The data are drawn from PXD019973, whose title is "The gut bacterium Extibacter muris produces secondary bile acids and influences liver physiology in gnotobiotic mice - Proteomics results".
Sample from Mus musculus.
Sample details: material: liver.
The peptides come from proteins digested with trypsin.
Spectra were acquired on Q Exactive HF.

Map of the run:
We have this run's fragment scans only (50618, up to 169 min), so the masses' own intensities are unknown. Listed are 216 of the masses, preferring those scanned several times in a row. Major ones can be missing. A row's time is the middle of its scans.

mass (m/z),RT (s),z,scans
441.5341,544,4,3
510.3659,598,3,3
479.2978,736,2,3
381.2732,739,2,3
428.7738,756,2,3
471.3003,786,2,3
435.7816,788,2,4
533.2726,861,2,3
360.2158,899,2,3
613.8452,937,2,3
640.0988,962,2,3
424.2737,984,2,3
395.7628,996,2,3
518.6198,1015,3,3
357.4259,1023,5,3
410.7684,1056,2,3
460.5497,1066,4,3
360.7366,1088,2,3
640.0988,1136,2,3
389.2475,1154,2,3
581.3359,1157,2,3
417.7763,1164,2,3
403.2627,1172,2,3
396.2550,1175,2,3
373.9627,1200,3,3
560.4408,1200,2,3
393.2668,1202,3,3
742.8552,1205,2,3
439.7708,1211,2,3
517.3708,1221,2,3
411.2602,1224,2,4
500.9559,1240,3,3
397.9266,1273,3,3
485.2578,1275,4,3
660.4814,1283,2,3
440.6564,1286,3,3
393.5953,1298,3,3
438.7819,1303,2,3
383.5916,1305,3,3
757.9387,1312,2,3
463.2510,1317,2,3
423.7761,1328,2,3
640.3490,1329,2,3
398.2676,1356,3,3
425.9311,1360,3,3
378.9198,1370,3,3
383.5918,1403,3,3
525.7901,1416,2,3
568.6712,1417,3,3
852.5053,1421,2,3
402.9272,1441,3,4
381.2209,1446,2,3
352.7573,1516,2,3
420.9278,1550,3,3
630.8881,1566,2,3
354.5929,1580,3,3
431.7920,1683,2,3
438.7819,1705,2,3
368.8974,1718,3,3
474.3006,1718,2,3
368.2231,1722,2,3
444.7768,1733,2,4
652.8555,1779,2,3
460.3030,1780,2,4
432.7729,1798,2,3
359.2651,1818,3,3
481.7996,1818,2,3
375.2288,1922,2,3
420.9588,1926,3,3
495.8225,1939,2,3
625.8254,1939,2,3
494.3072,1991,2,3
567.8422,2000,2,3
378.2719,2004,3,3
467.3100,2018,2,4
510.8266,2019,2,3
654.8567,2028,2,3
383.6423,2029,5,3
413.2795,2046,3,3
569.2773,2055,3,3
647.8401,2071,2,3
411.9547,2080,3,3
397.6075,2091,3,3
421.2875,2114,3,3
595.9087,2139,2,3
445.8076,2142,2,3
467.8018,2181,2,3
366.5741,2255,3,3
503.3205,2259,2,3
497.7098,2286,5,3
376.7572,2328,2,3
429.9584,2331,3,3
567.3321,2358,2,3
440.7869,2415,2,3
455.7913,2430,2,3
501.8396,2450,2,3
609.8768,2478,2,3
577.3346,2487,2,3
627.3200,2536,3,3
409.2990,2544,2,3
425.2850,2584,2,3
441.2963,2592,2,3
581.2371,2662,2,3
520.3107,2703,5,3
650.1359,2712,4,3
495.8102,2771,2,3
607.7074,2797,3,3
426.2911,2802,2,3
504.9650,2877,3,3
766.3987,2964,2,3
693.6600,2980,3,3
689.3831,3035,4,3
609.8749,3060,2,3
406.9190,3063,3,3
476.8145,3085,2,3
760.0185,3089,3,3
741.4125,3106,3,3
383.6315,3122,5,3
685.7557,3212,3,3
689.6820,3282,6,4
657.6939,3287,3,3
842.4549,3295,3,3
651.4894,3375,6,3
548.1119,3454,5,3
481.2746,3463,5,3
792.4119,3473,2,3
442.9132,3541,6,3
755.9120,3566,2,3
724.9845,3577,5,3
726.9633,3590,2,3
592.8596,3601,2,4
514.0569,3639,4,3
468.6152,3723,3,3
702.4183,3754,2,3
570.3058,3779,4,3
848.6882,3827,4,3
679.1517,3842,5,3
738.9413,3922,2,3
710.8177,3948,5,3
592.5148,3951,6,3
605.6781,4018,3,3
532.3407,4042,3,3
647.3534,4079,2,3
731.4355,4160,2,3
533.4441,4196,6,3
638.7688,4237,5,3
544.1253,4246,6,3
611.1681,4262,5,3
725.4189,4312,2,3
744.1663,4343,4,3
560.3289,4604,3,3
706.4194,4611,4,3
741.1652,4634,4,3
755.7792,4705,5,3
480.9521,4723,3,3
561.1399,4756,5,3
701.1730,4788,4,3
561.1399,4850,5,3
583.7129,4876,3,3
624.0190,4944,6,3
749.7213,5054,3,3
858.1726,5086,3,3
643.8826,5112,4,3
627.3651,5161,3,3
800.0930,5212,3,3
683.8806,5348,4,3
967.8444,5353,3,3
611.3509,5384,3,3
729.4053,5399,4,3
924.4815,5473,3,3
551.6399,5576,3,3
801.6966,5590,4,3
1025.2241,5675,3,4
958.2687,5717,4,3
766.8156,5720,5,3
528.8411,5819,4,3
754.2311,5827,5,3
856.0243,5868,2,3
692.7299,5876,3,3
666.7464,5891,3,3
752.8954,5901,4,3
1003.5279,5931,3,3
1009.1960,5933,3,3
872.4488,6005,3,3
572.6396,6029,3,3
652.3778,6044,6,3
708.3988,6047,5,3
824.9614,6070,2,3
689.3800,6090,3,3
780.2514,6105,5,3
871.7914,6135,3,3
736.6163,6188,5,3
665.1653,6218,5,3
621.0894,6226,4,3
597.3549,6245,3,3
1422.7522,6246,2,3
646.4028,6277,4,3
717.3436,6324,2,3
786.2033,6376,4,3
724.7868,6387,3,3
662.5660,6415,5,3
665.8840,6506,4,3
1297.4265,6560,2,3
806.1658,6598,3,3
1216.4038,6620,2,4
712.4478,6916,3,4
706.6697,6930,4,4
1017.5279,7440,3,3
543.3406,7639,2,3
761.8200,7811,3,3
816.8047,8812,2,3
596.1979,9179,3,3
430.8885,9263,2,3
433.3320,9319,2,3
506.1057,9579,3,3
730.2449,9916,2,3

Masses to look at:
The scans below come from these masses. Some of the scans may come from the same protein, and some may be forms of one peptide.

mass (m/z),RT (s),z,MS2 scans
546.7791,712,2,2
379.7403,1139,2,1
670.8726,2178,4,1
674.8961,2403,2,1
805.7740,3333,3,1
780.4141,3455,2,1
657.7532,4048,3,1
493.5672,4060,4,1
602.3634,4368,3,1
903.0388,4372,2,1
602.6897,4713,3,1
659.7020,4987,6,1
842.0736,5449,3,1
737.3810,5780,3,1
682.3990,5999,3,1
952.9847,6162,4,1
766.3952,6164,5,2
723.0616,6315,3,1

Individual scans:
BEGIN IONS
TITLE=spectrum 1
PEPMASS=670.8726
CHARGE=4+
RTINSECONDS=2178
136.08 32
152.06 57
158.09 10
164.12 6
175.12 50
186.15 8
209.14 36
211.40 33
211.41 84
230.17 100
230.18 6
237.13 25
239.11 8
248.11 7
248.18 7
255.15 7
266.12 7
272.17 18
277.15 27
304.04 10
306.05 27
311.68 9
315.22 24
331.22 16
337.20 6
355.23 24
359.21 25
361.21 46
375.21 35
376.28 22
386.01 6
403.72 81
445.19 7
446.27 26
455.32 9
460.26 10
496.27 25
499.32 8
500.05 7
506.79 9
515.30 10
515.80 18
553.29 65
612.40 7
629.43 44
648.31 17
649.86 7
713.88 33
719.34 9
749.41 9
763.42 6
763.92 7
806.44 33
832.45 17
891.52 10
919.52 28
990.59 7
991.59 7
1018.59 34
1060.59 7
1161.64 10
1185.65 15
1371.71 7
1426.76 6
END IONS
Fragment matches: 175.12: y1+ +R, 272.17: y2+ +P, 629.43: y3+ +K[TMT6plex], 315.22: y3++, 1060.59: y7+, 1161.64: y8+ +T, 649.86: y9++ +H, 1426.76: y11+ +GA, 713.88: y11++, 763.42: y12++ +V, 359.21: b1+ +[TMT6plex]-E, 496.27: b2+ +H, 553.29: b3+ +G, 277.15: b3++, 749.41: b5+ +PV, 375.21: b5++, 806.44: b6+ +G, 403.72: b6++, 919.52: b7+ +L, 460.26: b7++, 1018.59: b8+ +V, 158.09: y1-NH3+, 255.15: y2-NH3+, 612.40: y3-NH3+, 331.22: a1+, 891.52: a7+, 990.59: a8+, 209.14: internal VH-CO, 237.13: internal VH, 239.11: internal HT, 266.12: internal GAH, 455.32: internal K[TMT6plex]P, 230.17: cleaved tag, 763.92: y12++ isotope, 991.59: a8+ isotope
Putative IDs:
* [TMT6plex]-EHGPVGLVHVGAHTNTTDK[TMT6plex]PR, 99%

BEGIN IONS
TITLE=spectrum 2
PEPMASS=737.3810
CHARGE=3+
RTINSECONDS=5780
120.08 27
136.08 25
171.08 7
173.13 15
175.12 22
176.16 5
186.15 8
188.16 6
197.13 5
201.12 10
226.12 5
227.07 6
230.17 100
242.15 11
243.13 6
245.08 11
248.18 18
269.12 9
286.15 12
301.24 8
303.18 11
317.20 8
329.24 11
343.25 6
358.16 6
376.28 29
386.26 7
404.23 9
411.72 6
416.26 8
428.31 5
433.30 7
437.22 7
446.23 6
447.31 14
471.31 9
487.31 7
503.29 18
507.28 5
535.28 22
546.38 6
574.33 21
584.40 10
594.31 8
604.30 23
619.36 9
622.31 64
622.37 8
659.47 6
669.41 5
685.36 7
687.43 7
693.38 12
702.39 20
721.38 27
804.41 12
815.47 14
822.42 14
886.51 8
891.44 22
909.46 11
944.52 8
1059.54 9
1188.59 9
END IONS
Fragment matches: 175.12: y1+ +R, 303.18: y2+ +Q, 416.26: y3+ +I, 503.29: y4+ +S, 574.33: y5+ +A, 702.39: y6+ +Q, 815.47: y7+ +L, 944.52: y8+ +E, 1059.54: y9+ +D, 1188.59: y10+ +E, 317.20: b1+ +[TMT6plex]-S, 404.23: b2+ +S, 535.28: b3+ +M, 622.31: b4+ +S, 721.38: b5+ +V, 822.42: b6+ +T, 909.46: b7+ +S, 286.15: y2-NH3+, 685.36: y6-NH3+, 604.30: b4-H2O+, 804.41: b6-H2O+, 891.44: b7-H2O+, 507.28: a3+, 594.31: a4+, 693.38: a5+, 173.13: internal VT-CO, 201.12: internal VT, 227.07: internal ED-H2O, 242.15: internal LQ, 243.13: internal LE, 245.08: internal ED, 358.16: internal LED, 230.17: cleaved tag
Putative IDs:
* [TMT6plex]-SSMSVTSLEDELQASIQR, 99%

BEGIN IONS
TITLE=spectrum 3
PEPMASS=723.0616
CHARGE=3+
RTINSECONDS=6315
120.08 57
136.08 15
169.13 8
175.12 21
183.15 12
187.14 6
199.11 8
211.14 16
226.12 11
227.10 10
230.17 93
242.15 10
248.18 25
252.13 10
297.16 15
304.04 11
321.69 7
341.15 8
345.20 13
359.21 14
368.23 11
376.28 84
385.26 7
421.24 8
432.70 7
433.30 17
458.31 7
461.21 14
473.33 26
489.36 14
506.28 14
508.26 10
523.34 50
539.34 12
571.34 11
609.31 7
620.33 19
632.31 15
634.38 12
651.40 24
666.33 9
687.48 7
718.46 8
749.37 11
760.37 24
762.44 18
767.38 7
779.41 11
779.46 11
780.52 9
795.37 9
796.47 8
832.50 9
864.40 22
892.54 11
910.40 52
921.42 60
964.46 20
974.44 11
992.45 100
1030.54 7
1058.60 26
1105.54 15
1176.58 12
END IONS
Fragment matches: 376.28: y1+ +K[TMT6plex], 523.34: y2+ +F, 651.40: y3+ +Q, 779.46: y4+ +Q, 892.54: y5+ +L, 359.21: b1+ +[TMT6plex]-E, 506.28: b2+ +F, 620.33: b3+ +N, 749.37: b4+ +E, 864.40: b5+ +D, 921.42: b6+ +G, 992.45: b7+ +A, 1105.54: b8+ +L, 1176.58: b9+ +A, 634.38: y3-NH3+, 762.44: y4-NH3+, 974.44: b7-H2O+, 964.46: a7+, 242.15: internal LQ, 120.08: Imm-F, 230.17: cleaved tag
Putative IDs:
* [TMT6plex]-EFNEDGALAVLQQFK[TMT6plex], 99%

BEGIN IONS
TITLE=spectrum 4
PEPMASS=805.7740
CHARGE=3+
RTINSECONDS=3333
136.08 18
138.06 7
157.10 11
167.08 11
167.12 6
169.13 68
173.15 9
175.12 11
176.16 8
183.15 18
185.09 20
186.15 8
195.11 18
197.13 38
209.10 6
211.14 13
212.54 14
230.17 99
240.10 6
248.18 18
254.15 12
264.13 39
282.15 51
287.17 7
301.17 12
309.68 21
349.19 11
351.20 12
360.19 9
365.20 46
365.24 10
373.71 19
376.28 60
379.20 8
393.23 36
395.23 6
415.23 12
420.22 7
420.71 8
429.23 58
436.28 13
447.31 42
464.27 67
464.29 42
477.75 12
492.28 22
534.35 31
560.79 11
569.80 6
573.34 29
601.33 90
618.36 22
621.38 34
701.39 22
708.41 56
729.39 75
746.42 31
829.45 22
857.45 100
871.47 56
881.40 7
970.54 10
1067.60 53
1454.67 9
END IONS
Fragment matches: 376.28: y1+ +K[TMT6plex], 447.31: y2+ +A, 534.35: y3+ +S, 621.38: y4+ +S, 708.41: y5+ +S, 871.47: y6+ +Y, 970.54: y7+ +V, 1067.60: y8+ +P, 393.23: b1+ +[TMT6plex]-Y, 464.27: b2+ +A, 601.33: b3+ +H, 301.17: b3++, 729.39: b4+ +Q, 365.20: b4++, 857.45: b5+ +Q, 429.23: b5++, 477.75: b6++ +P, 569.80: b8++ +PS, 420.22: b5-H2O++, 420.71: b5-NH3++, 560.79: b8-H2O++, 365.24: a1+, 436.28: a2+, 573.34: a3+, 701.39: a4+, 829.45: a5+, 157.10: internal PS-CO, 167.08: internal PS-H2O, 167.12: internal PP-CO, 169.13: internal PV-CO, 183.15: internal PL-CO, 185.09: internal PS, 195.11: internal PP, 197.13: internal PV, 209.10: internal AH, 211.14: internal PL, 264.13: internal PPS-H2O, 282.15: internal PPS, 360.19: internal PVY, 379.20: internal PPSP, 395.23: internal PSPL, 492.28: internal PPSPL, 136.08: Imm-Y, 230.17: cleaved tag
Putative IDs:
* [TMT6plex]-YAHQQPPSPLPVYSSSAK[TMT6plex], 99%

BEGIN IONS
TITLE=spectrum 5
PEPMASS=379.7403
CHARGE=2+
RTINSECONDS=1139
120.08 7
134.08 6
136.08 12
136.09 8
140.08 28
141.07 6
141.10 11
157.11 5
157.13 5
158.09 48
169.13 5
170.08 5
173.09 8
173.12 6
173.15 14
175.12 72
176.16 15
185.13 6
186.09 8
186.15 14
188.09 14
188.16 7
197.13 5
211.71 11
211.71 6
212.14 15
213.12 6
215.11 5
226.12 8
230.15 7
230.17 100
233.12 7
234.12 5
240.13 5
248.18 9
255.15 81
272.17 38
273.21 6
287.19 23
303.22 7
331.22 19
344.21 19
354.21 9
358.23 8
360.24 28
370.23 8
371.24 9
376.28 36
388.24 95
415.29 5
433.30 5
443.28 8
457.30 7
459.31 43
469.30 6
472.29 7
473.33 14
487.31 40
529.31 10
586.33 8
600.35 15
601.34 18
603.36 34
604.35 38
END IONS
Fragment matches: -
Putative IDs: no peptide assigned

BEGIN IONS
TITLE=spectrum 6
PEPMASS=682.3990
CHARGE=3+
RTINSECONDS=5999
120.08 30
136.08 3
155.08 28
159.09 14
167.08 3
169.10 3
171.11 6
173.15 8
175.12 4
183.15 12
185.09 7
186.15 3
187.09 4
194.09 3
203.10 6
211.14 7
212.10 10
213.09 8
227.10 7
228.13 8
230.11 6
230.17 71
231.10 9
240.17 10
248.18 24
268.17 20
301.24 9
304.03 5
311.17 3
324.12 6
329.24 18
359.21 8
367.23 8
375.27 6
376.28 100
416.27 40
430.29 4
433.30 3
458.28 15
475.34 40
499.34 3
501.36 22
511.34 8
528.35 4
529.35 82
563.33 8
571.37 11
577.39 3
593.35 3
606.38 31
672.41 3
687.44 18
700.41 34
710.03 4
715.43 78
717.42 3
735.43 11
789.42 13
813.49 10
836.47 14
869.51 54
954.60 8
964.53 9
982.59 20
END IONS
Fragment matches: 376.28: y1+ +K[TMT6plex], 475.34: y2+ +V, 606.38: y3+ +M, 735.43: y4+ +E, 836.47: y5+ +T, 964.53: y6+ +Q, 329.24: b1+ +[TMT6plex]-V, 416.27: b2+ +S, 529.35: b3+ +L, 715.43: b4+ +W, 869.51: b6+ +PG, 982.59: b7+ +L, 717.42: y4-H2O+, 359.21: y4-H2O++, 511.34: b3-H2O+, 301.24: a1+, 501.36: a3+, 687.44: a4+, 954.60: a7+, 155.08: internal PG, 171.11: internal GL, 203.10: internal TE-CO, 212.10: internal QT-H2O, 213.09: internal TE-H2O, 228.13: internal VQ, 230.11: internal QT, 231.10: internal TE, 268.17: internal PGL, 367.23: internal PGLV, 159.09: Imm-W, 230.17: cleaved tag
Putative IDs:
* [TMT6plex]-VSLWPGLVQTEMVK[TMT6plex], 99%

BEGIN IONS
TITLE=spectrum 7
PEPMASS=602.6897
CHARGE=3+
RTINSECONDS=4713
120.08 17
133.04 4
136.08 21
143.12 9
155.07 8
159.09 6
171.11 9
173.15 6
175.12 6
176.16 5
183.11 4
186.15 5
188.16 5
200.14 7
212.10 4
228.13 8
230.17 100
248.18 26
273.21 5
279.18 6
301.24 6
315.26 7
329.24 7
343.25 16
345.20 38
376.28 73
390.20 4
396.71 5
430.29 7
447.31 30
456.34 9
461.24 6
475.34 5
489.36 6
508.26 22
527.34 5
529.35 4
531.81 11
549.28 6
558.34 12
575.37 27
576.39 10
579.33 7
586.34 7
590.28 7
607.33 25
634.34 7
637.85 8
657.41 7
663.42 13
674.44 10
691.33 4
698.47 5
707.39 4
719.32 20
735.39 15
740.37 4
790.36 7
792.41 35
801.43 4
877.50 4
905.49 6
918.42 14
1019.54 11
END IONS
Fragment matches: 376.28: y1+ +K[TMT6plex], 447.31: y2+ +A, 575.37: y3+ +Q, 674.44: y4+ +V, 345.20: b1+ +[TMT6plex]-N[Deamidated], 508.26: b2+ +Y, 607.33: b3+ +V, 735.39: b4+ +Q, 792.41: b5+ +G, 905.49: b6+ +I, 1019.54: b7+ +N, 430.29: y2-NH3+, 558.34: y3-NH3+, 657.41: y4-NH3+, 579.33: a3+, 707.39: a4+, 877.50: a6+, 143.12: internal GI-CO, 171.11: internal GI, 200.14: internal VQ-CO, 228.13: internal VQ, 136.08: Imm-Y, 230.17: cleaved tag
Putative IDs:
* [TMT6plex]-N[Deamidated]YVQGINLVQAK[TMT6plex], 99%

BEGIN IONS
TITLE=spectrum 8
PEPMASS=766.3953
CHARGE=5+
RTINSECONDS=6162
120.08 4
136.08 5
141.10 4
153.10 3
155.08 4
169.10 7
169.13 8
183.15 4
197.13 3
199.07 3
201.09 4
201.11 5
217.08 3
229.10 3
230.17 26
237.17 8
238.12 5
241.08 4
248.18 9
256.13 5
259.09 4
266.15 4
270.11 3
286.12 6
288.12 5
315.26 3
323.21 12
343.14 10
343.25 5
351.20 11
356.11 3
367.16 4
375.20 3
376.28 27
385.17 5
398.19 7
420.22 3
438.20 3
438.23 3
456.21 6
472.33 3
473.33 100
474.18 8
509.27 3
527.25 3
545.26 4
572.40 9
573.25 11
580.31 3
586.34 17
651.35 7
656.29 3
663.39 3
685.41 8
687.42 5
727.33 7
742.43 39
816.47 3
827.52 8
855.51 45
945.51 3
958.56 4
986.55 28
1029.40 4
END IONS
Fragment matches: 376.28: y1+ +K[TMT6plex], 473.33: y2+ +P, 237.17: y2++, 572.40: y3+ +V, 687.42: y4+ +D, 816.47: y5+ +E, 945.51: y6+ +E, 343.25: b1+ +[TMT6plex]-I, 586.34: b3+ +QD, 685.41: b4+ +V, 742.43: b5+ +G, 855.51: b6+ +L, 986.55: b7+ +M, 315.26: a1+, 827.52: a6+, 958.56: a7+, 141.10: internal AP-CO, 155.08: internal GP, 169.10: internal AP, 169.13: internal PV-CO, 197.13: internal PV, 199.07: internal SE-H2O, 201.09: internal EA, 201.11: internal MP-CO, 217.08: internal SE, 229.10: internal MP, 238.12: internal PAS-H2O, 241.08: internal EE-H2O, 256.13: internal PAS, 259.09: internal EE, 270.11: internal ASE-H2O, 286.12: internal PMG, 288.12: internal ASE, 343.14: internal PMGG, 385.17: internal PASE, 456.21: internal PASEA, 474.18: internal PMGGM, 527.25: internal PASEAA, 573.25: internal PMGGMV, 230.17: cleaved tag
Putative IDs:
* [TMT6plex]-IQDVGLMPMGGMVP[Oxidation]GPVSAAAPASEAAEEEDVPK[TMT6plex] at M+3, 45%
* [TMT6plex]-IQDVGLMPMGGM[Oxidation]VPGPVSAAAPASEAAEEEDVPK[TMT6plex] at M+3, 20%
* [TMT6plex]-IQDVGLMPM[Oxidation]GGMVPGPVSAAAPASEAAEEEDVPK[TMT6plex] at M+3, 15%
Too few site-determining ions to place the modification firmly.

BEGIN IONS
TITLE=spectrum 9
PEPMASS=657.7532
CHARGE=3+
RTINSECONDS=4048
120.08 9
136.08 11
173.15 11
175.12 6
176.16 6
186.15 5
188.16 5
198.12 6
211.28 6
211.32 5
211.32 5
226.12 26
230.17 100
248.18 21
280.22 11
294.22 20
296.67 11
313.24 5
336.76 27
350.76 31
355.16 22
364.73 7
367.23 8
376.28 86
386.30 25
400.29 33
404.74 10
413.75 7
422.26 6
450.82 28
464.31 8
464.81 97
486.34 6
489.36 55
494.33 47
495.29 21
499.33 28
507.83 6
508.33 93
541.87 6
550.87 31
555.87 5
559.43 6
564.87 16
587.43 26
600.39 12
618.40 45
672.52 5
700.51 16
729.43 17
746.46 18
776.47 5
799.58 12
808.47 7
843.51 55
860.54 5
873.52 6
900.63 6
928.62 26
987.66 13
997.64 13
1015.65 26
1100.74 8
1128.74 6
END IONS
Fragment matches: 376.28: y1+ +K[TMT6plex], 489.36: y2+ +I, 618.40: y3+ +E, 746.46: y4+ +Q, 843.51: y5+ +P, 422.26: y5++, 587.43: b1+ +[TMT6plex]-K[TMT6plex], 294.22: b1++, 700.51: b2+ +L, 350.76: b2++, 799.58: b3+ +V, 400.29: b3++, 928.62: b4+ +E, 464.81: b4++, 1015.65: b5+ +S, 508.33: b5++, 1128.74: b6+ +L, 564.87: b6++, 600.39: y3-H2O+, 729.43: y4-NH3+, 364.73: y4-H2O++, 413.75: y5-NH3++, 997.64: b5-H2O+, 499.33: b5-H2O++, 555.87: b6-H2O++, 559.43: a1+, 672.52: a2+, 900.63: a4+, 987.66: a5+, 1100.74: a6+, 198.12: internal PQ-CO, 226.12: internal PQ, 355.16: internal PQE, 230.17: cleaved tag
Putative IDs:
* [TMT6plex]-K[TMT6plex]LVESLPQEIK[TMT6plex], 99%

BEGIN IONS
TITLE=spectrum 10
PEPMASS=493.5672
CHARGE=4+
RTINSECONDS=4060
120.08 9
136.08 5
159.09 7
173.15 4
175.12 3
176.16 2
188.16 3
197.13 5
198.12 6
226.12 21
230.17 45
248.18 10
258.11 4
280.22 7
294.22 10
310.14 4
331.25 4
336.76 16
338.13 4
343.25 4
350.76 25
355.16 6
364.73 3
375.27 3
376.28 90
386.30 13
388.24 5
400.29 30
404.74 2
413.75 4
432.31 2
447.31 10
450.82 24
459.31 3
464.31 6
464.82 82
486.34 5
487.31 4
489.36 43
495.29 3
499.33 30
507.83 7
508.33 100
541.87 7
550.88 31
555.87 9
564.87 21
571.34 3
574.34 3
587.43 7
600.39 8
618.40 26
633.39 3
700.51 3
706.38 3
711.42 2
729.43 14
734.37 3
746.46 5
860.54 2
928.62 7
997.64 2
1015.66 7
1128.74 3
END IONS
The same neutral mass as scan 9, at another charge and at about the same time. Recurring here: that scan's b5+, b5++, b6+, b6++, y1+, y2+, y3+ and y4+.
Fragment matches: 376.28: y1+ +K[TMT6plex], 489.36: y2+ +I, 618.40: y3+ +E, 746.46: y4+ +Q, 587.43: b1+ +[TMT6plex]-K[TMT6plex], 294.22: b1++, 700.51: b2+ +L, 350.76: b2++, 400.29: b3++ +V, 928.62: b4+ +E, 464.82: b4++, 1015.66: b5+ +S, 508.33: b5++, 1128.74: b6+ +L, 564.87: b6++, 600.39: y3-H2O+, 729.43: y4-NH3+, 364.73: y4-H2O++, 413.75: y5-NH3++, 997.64: b5-H2O+, 499.33: b5-H2O++, 555.87: b6-H2O++, 198.12: internal PQ-CO, 226.12: internal PQ, 258.11: internal QE, 355.16: internal PQE, 230.17: cleaved tag
Putative IDs:
* [TMT6plex]-K[TMT6plex]LVESLPQEIK[TMT6plex], 99%

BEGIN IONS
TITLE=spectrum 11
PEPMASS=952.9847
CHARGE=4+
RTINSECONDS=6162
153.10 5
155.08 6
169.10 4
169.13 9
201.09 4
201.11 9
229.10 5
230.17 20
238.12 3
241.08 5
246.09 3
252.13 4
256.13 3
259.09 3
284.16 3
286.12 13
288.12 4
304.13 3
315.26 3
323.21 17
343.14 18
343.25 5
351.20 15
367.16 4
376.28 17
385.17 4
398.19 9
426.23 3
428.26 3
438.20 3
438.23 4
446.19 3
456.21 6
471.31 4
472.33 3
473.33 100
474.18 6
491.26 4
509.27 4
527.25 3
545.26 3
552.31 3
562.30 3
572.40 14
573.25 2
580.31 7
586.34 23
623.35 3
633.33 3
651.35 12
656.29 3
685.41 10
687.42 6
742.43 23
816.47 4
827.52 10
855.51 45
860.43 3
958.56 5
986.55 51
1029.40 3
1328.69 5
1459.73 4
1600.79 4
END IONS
Fragment matches: 376.28: y1+ +K[TMT6plex], 473.33: y2+ +P, 572.40: y3+ +V, 687.42: y4+ +D, 816.47: y5+ +E, 1600.79: y13+, 343.25: b1+ +[TMT6plex]-I, 471.31: b2+ +Q, 586.34: b3+ +D, 685.41: b4+ +V, 742.43: b5+ +G, 855.51: b6+ +L, 986.55: b7+ +M, 1328.69: b11+, 1459.73: b12+ +M, 315.26: a1+, 827.52: a6+, 958.56: a7+, 155.08: internal PG, 169.10: internal AP, 201.09: internal EA, 201.11: internal MP-CO, 229.10: internal MP, 238.12: internal PAS-H2O, 241.08: internal EE-H2O, 246.09: internal MGG, 252.13: internal PGP, 256.13: internal PAS, 259.09: internal EE, 284.16: internal PVS, 286.12: internal PMG, 288.12: internal ASE, 343.14: internal PMGG, 351.20: internal VPGP, 385.17: internal PASE, 426.23: internal PVSAA, 438.23: internal PGPVS, 456.21: internal PASEA, 474.18: internal PMGGM, 509.27: internal PGPVSA, 527.25: internal PASEAA, 573.25: internal PMGGMV, 230.17: cleaved tag
Putative IDs:
* [TMT6plex]-IQDVGLMPMGGMVPGPVSAAAPASEAAEEEDVPK[TMT6plex], 90%

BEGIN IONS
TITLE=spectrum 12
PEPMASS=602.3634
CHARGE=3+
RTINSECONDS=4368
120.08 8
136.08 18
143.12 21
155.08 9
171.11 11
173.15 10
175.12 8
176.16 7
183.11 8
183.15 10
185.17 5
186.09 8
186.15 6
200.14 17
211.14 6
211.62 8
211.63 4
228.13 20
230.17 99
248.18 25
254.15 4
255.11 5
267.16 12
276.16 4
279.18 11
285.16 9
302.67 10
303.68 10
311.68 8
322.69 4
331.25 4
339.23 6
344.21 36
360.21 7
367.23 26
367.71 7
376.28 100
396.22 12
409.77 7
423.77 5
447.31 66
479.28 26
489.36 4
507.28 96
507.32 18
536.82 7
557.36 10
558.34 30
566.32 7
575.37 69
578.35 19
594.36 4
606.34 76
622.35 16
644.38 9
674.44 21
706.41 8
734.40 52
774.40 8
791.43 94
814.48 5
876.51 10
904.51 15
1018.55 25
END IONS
Relative to scan 7, the neutral mass is about 0.98 Da lighter. Recurring here: scan 7's y1+, y2+, y3+ and y4+. Shifted by that mass: that scan's b1+ to 344.21, b2+ to 507.28, b3+ to 606.34, b4+ to 734.40, b5+ to 791.43.
Fragment matches: 376.28: y1+ +K[TMT6plex], 447.31: y2+ +A, 575.37: y3+ +Q, 674.44: y4+ +V, 344.21: b1+ +[TMT6plex]-N, 507.28: b2+ +Y, 606.34: b3+ +V, 734.40: b4+ +Q, 791.43: b5+ +G, 904.51: b6+ +I, 1018.55: b7+ +N, 557.36: y3-H2O+, 558.34: y3-NH3+, 774.40: b5-NH3+, 479.28: a2+, 578.35: a3+, 706.41: a4+, 876.51: a6+, 143.12: internal GI-CO, 171.11: internal GI, 186.09: internal QG, 200.14: internal VQ-CO, 228.13: internal VQ, 285.16: internal VQG, 136.08: Imm-Y, 230.17: cleaved tag
Putative IDs:
* [TMT6plex]-NYVQGINLVQAK[TMT6plex], 99%

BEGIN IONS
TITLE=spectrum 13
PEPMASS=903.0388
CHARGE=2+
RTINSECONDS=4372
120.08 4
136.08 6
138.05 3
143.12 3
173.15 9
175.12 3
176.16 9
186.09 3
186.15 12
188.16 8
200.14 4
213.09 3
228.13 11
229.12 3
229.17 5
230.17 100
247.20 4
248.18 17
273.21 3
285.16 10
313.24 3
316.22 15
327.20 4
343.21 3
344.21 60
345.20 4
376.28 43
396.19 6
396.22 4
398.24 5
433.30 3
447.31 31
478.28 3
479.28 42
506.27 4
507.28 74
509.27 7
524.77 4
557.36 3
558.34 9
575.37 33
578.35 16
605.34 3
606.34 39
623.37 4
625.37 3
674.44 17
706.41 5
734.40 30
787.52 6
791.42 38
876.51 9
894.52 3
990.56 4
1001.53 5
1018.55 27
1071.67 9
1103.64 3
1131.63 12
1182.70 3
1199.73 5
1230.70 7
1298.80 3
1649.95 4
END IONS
Same neutral mass as scan 12, at another charge and at about the same time. Shared peaks include that scan's b3+, b4+, b5+, b7+, y1+, y2+, y3+ and y4+.
Fragment matches: 376.28: y1+ +K[TMT6plex], 447.31: y2+ +A, 575.37: y3+ +Q, 674.44: y4+ +V, 787.52: y5+ +L, 1071.67: y8+ +GIN, 1199.73: y9+ +Q, 1298.80: y10+ +V, 344.21: b1+ +[TMT6plex]-N, 507.28: b2+ +Y, 606.34: b3+ +V, 734.40: b4+ +Q, 791.42: b5+ +G, 1018.55: b7+ +IN, 1131.63: b8+ +L, 1230.70: b9+ +V, 557.36: y3-H2O+, 558.34: y3-NH3+, 1182.70: y9-NH3+, 1001.53: b7-NH3+, 316.22: a1+, 479.28: a2+, 578.35: a3+, 706.41: a4+, 990.56: a7+, 1103.64: a8+, 894.52: precursor-NH3++, 186.09: internal QG, 200.14: internal VQ-CO, 228.13: internal VQ, 285.16: internal VQG, 327.20: internal NLV, 398.24: internal VQGI, 136.08: Imm-Y, 230.17: cleaved tag
Putative IDs:
* [TMT6plex]-NYVQGINLVQAK[TMT6plex], 99%

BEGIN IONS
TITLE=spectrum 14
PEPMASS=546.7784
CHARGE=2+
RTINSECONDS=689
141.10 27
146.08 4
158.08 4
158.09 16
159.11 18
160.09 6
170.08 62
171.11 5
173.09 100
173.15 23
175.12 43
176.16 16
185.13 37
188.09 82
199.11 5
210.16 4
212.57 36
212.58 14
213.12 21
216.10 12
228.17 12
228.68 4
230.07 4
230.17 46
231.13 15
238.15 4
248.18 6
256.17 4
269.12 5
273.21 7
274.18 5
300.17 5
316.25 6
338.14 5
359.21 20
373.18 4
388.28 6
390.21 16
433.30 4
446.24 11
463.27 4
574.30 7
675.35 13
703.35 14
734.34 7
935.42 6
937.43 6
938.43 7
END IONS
Fragment matches: 175.12: y1+ +R, 390.21: y3+ +SQ, 734.34: y6+ +SQE, 359.21: b1+ +[TMT6plex]-E, 446.24: b2+ +S, 574.30: b3+ +Q, 703.35: b4+ +E, 158.09: y1-NH3+, 373.18: y3-NH3+, 675.35: a4+, 230.17: cleaved tag
Putative IDs:
* [TMT6plex]-ESQESQR, 90%

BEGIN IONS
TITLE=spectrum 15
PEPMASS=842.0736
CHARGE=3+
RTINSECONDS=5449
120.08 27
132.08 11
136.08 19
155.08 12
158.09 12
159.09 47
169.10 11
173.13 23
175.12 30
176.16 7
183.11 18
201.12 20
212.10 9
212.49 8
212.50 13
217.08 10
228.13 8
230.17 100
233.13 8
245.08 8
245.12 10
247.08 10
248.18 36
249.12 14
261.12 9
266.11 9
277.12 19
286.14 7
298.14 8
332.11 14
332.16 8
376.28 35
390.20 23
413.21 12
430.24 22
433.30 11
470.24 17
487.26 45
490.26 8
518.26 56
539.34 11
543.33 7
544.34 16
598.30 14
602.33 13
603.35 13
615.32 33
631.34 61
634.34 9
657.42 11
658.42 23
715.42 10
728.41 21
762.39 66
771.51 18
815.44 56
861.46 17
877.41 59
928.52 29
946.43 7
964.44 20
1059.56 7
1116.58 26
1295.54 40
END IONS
Fragment matches: 175.12: y1+ +R, 430.24: y4+ +PAS, 487.26: y5+ +G, 615.32: y6+ +Q, 728.41: y7+ +I, 815.44: y8+ +S, 928.52: y9+ +L, 1059.56: y10+ +M, 1116.58: y11+ +G, 390.20: b1+ +[TMT6plex]-C[Carbamidomethyl], 518.26: b2+ +Q, 631.34: b3+ +L, 762.39: b4+ +M, 877.41: b5+ +D, 964.44: b6+ +S, 1295.54: b9+ +SED, 158.09: y1-NH3+, 245.12: y2-NH3+, 413.21: y4-NH3+, 470.24: y5-NH3+, 598.30: y6-NH3+, 946.43: b6-H2O+, 490.26: a2+, 603.35: a3+, 155.08: internal GP, 169.10: internal PA, 173.13: internal LS-CO, 183.11: internal LS-H2O, 201.12: internal LS, 217.08: internal SE, 245.08: internal ED, 247.08: internal MD, 286.14: internal DLG, 332.11: internal SED, 230.17: cleaved tag
Putative IDs:
* [TMT6plex]-C[Carbamidomethyl]QLMDSSEDLGMLSIQGPASR, 99%

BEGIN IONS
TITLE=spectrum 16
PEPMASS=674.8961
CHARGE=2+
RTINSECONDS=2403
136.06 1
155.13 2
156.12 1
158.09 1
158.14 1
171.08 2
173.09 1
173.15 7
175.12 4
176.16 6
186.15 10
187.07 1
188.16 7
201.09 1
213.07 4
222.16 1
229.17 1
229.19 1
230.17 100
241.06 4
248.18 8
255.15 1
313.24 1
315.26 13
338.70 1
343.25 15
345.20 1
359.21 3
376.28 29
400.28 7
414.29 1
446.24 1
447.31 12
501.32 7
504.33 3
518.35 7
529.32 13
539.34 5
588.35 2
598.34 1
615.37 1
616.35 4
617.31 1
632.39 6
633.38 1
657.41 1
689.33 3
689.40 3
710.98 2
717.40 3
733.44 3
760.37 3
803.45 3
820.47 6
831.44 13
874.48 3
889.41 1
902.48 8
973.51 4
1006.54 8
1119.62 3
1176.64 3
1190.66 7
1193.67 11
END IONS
Fragment matches: 376.28: y1+ +K[TMT6plex], 447.31: y2+ +A, 518.35: y3+ +A, 632.39: y4+ +N, 733.44: y5+ +T, 820.47: y6+ +S, 1006.54: y8+ +GE, 343.25: b1+ +[TMT6plex]-L, 400.28: b2+ +G, 529.32: b3+ +E, 616.35: b4+ +S, 717.40: b5+ +T, 831.44: b6+ +N, 902.48: b7+ +A, 973.51: b8+ +A, 615.37: y4-NH3+, 803.45: y6-NH3+, 598.34: b4-H2O+, 315.26: a1+, 501.32: a3+, 588.35: a4+, 689.40: a5+, 874.48: a7+, 187.07: internal GE, 230.17: cleaved tag
Putative IDs:
* [TMT6plex]-LGESTNAAK[TMT6plex], 99%

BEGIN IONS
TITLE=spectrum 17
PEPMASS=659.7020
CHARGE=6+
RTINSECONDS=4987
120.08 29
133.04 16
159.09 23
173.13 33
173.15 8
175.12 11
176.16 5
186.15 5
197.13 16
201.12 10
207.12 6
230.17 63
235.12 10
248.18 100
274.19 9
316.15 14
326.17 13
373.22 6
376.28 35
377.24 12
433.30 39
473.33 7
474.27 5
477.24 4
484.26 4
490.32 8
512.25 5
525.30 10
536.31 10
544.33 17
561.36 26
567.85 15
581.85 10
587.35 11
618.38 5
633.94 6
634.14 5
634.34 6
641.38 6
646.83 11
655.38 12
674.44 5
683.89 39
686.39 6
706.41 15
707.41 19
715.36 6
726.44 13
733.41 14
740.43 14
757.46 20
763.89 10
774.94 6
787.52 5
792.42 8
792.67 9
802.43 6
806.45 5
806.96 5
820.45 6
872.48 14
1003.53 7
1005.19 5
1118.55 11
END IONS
Fragment matches: 376.28: y1+ +K[TMT6plex], 433.30: y2+ +G, 674.44: y4+ +QI, 787.52: y5+ +L, 763.89: b12++, 536.31: b8-H2O++, 230.17: cleaved tag
Putative IDs:
* [TMT6plex]-LGVPQMHPHADNLNALVLEN[Deamidated]TILPYSPLQIGK[TMT6plex] at M+1, 25%
* [TMT6plex]-LGVPQMHPHADNLN[Deamidated]ALVLENTILPYSPLQIGK[TMT6plex] at M+1, 25%

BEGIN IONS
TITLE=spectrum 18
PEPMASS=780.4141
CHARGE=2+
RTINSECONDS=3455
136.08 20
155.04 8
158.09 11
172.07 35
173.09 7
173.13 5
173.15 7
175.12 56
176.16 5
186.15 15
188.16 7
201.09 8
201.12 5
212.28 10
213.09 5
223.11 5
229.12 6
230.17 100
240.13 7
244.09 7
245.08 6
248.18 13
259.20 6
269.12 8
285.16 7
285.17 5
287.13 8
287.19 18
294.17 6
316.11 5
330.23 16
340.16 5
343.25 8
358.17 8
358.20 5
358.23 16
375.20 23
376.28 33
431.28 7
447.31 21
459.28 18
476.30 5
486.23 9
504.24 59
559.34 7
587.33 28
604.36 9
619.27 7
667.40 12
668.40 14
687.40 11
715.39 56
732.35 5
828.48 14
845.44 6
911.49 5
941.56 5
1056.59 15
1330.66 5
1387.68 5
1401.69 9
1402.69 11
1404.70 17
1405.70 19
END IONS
Fragment matches: 175.12: y1+ +R, 375.20: y3+ +AE, 504.24: y4+ +E, 619.27: y5+ +D, 732.35: y6+ +L, 845.44: y7+ +I, 287.19: b1+ +[TMT6plex]-G, 358.23: b2+ +A, 459.28: b3+ +T, 587.33: b4+ +Q, 715.39: b5+ +Q, 828.48: b6+ +I, 941.56: b7+ +L, 1056.59: b8+ +D, 158.09: y1-NH3+, 287.13: y2-NH3+, 358.17: y3-NH3+, 486.23: y4-H2O+, 259.20: a1+, 330.23: a2+, 431.28: a3+, 559.34: a4+, 687.40: a5+, 173.09: internal AT, 201.09: internal EA, 201.12: internal LD-CO, 229.12: internal LD, 245.08: internal DE, 316.11: internal DEA, 230.17: cleaved tag
Putative IDs:
* [TMT6plex]-GATQQILDEAER, 99%

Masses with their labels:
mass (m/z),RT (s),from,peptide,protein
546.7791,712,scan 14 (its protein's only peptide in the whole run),[TMT6plex]-ESQESQR,Mtif3 (rests on one peptide)
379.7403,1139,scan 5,unknown,-
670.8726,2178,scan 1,[TMT6plex]-EHGPVGLVHVGAHTNTTDK[TMT6plex]PR,Agmat
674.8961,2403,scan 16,[TMT6plex]-LGESTNAAK[TMT6plex],Sfxn1
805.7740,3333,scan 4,[TMT6plex]-YAHQQPPSPLPVYSSSAK[TMT6plex],Pxn
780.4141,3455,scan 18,[TMT6plex]-GATQQILDEAER,Cct2
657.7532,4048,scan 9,[TMT6plex]-K[TMT6plex]LVESLPQEIK[TMT6plex],Mrpl12
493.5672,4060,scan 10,[TMT6plex]-K[TMT6plex]LVESLPQEIK[TMT6plex],Mrpl12
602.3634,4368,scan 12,[TMT6plex]-NYVQGINLVQAK[TMT6plex],Mrpl12
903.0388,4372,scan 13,[TMT6plex]-NYVQGINLVQAK[TMT6plex],Mrpl12
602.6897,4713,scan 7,[TMT6plex]-N[Deamidated]YVQGINLVQAK[TMT6plex],Mrpl12
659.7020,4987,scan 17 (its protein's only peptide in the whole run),[TMT6plex]-LGVPQMHPHADNLNALVLEN[Deamidated]TILPYSPLQIGK[TMT6plex] at M+1 (only a guess),"Fsip2, if the peptide is right (rests on one peptide)"
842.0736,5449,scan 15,[TMT6plex]-C[Carbamidomethyl]QLMDSSEDLGMLSIQGPASR,Sardh
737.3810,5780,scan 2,[TMT6plex]-SSMSVTSLEDELQASIQR,Sfxn1
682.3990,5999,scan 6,[TMT6plex]-VSLWPGLVQTEMVK[TMT6plex],Dhrs1
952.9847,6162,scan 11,[TMT6plex]-IQDVGLMPMGGMVPGPVSAAAPASEAAEEEDVPK[TMT6plex],Mrpl12
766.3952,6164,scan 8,[TMT6plex]-IQDVGLMPMGGMVP[Oxidation]GPVSAAAPASEAAEEEDVPK[TMT6plex] at M+3 (only a guess),"Mrpl12, if the peptide is right"
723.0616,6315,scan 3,[TMT6plex]-EFNEDGALAVLQQFK[TMT6plex],Syncrip

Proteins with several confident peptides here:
- Scans 2 and 16: 2 peptides of Sideroflexin-1 (Sfxn1, Q99JR1). These scans cover residues 215-223 and 291-308 of its 322 residues.
- Scans 7, 9, 10, 11, 12 and 13: 3 peptides of Large ribosomal subunit protein bL12m (Mrpl12, Q9DB15). These scans cover residues 93-126 and 154-176 of its 201 residues. Scan 8 may belong here too.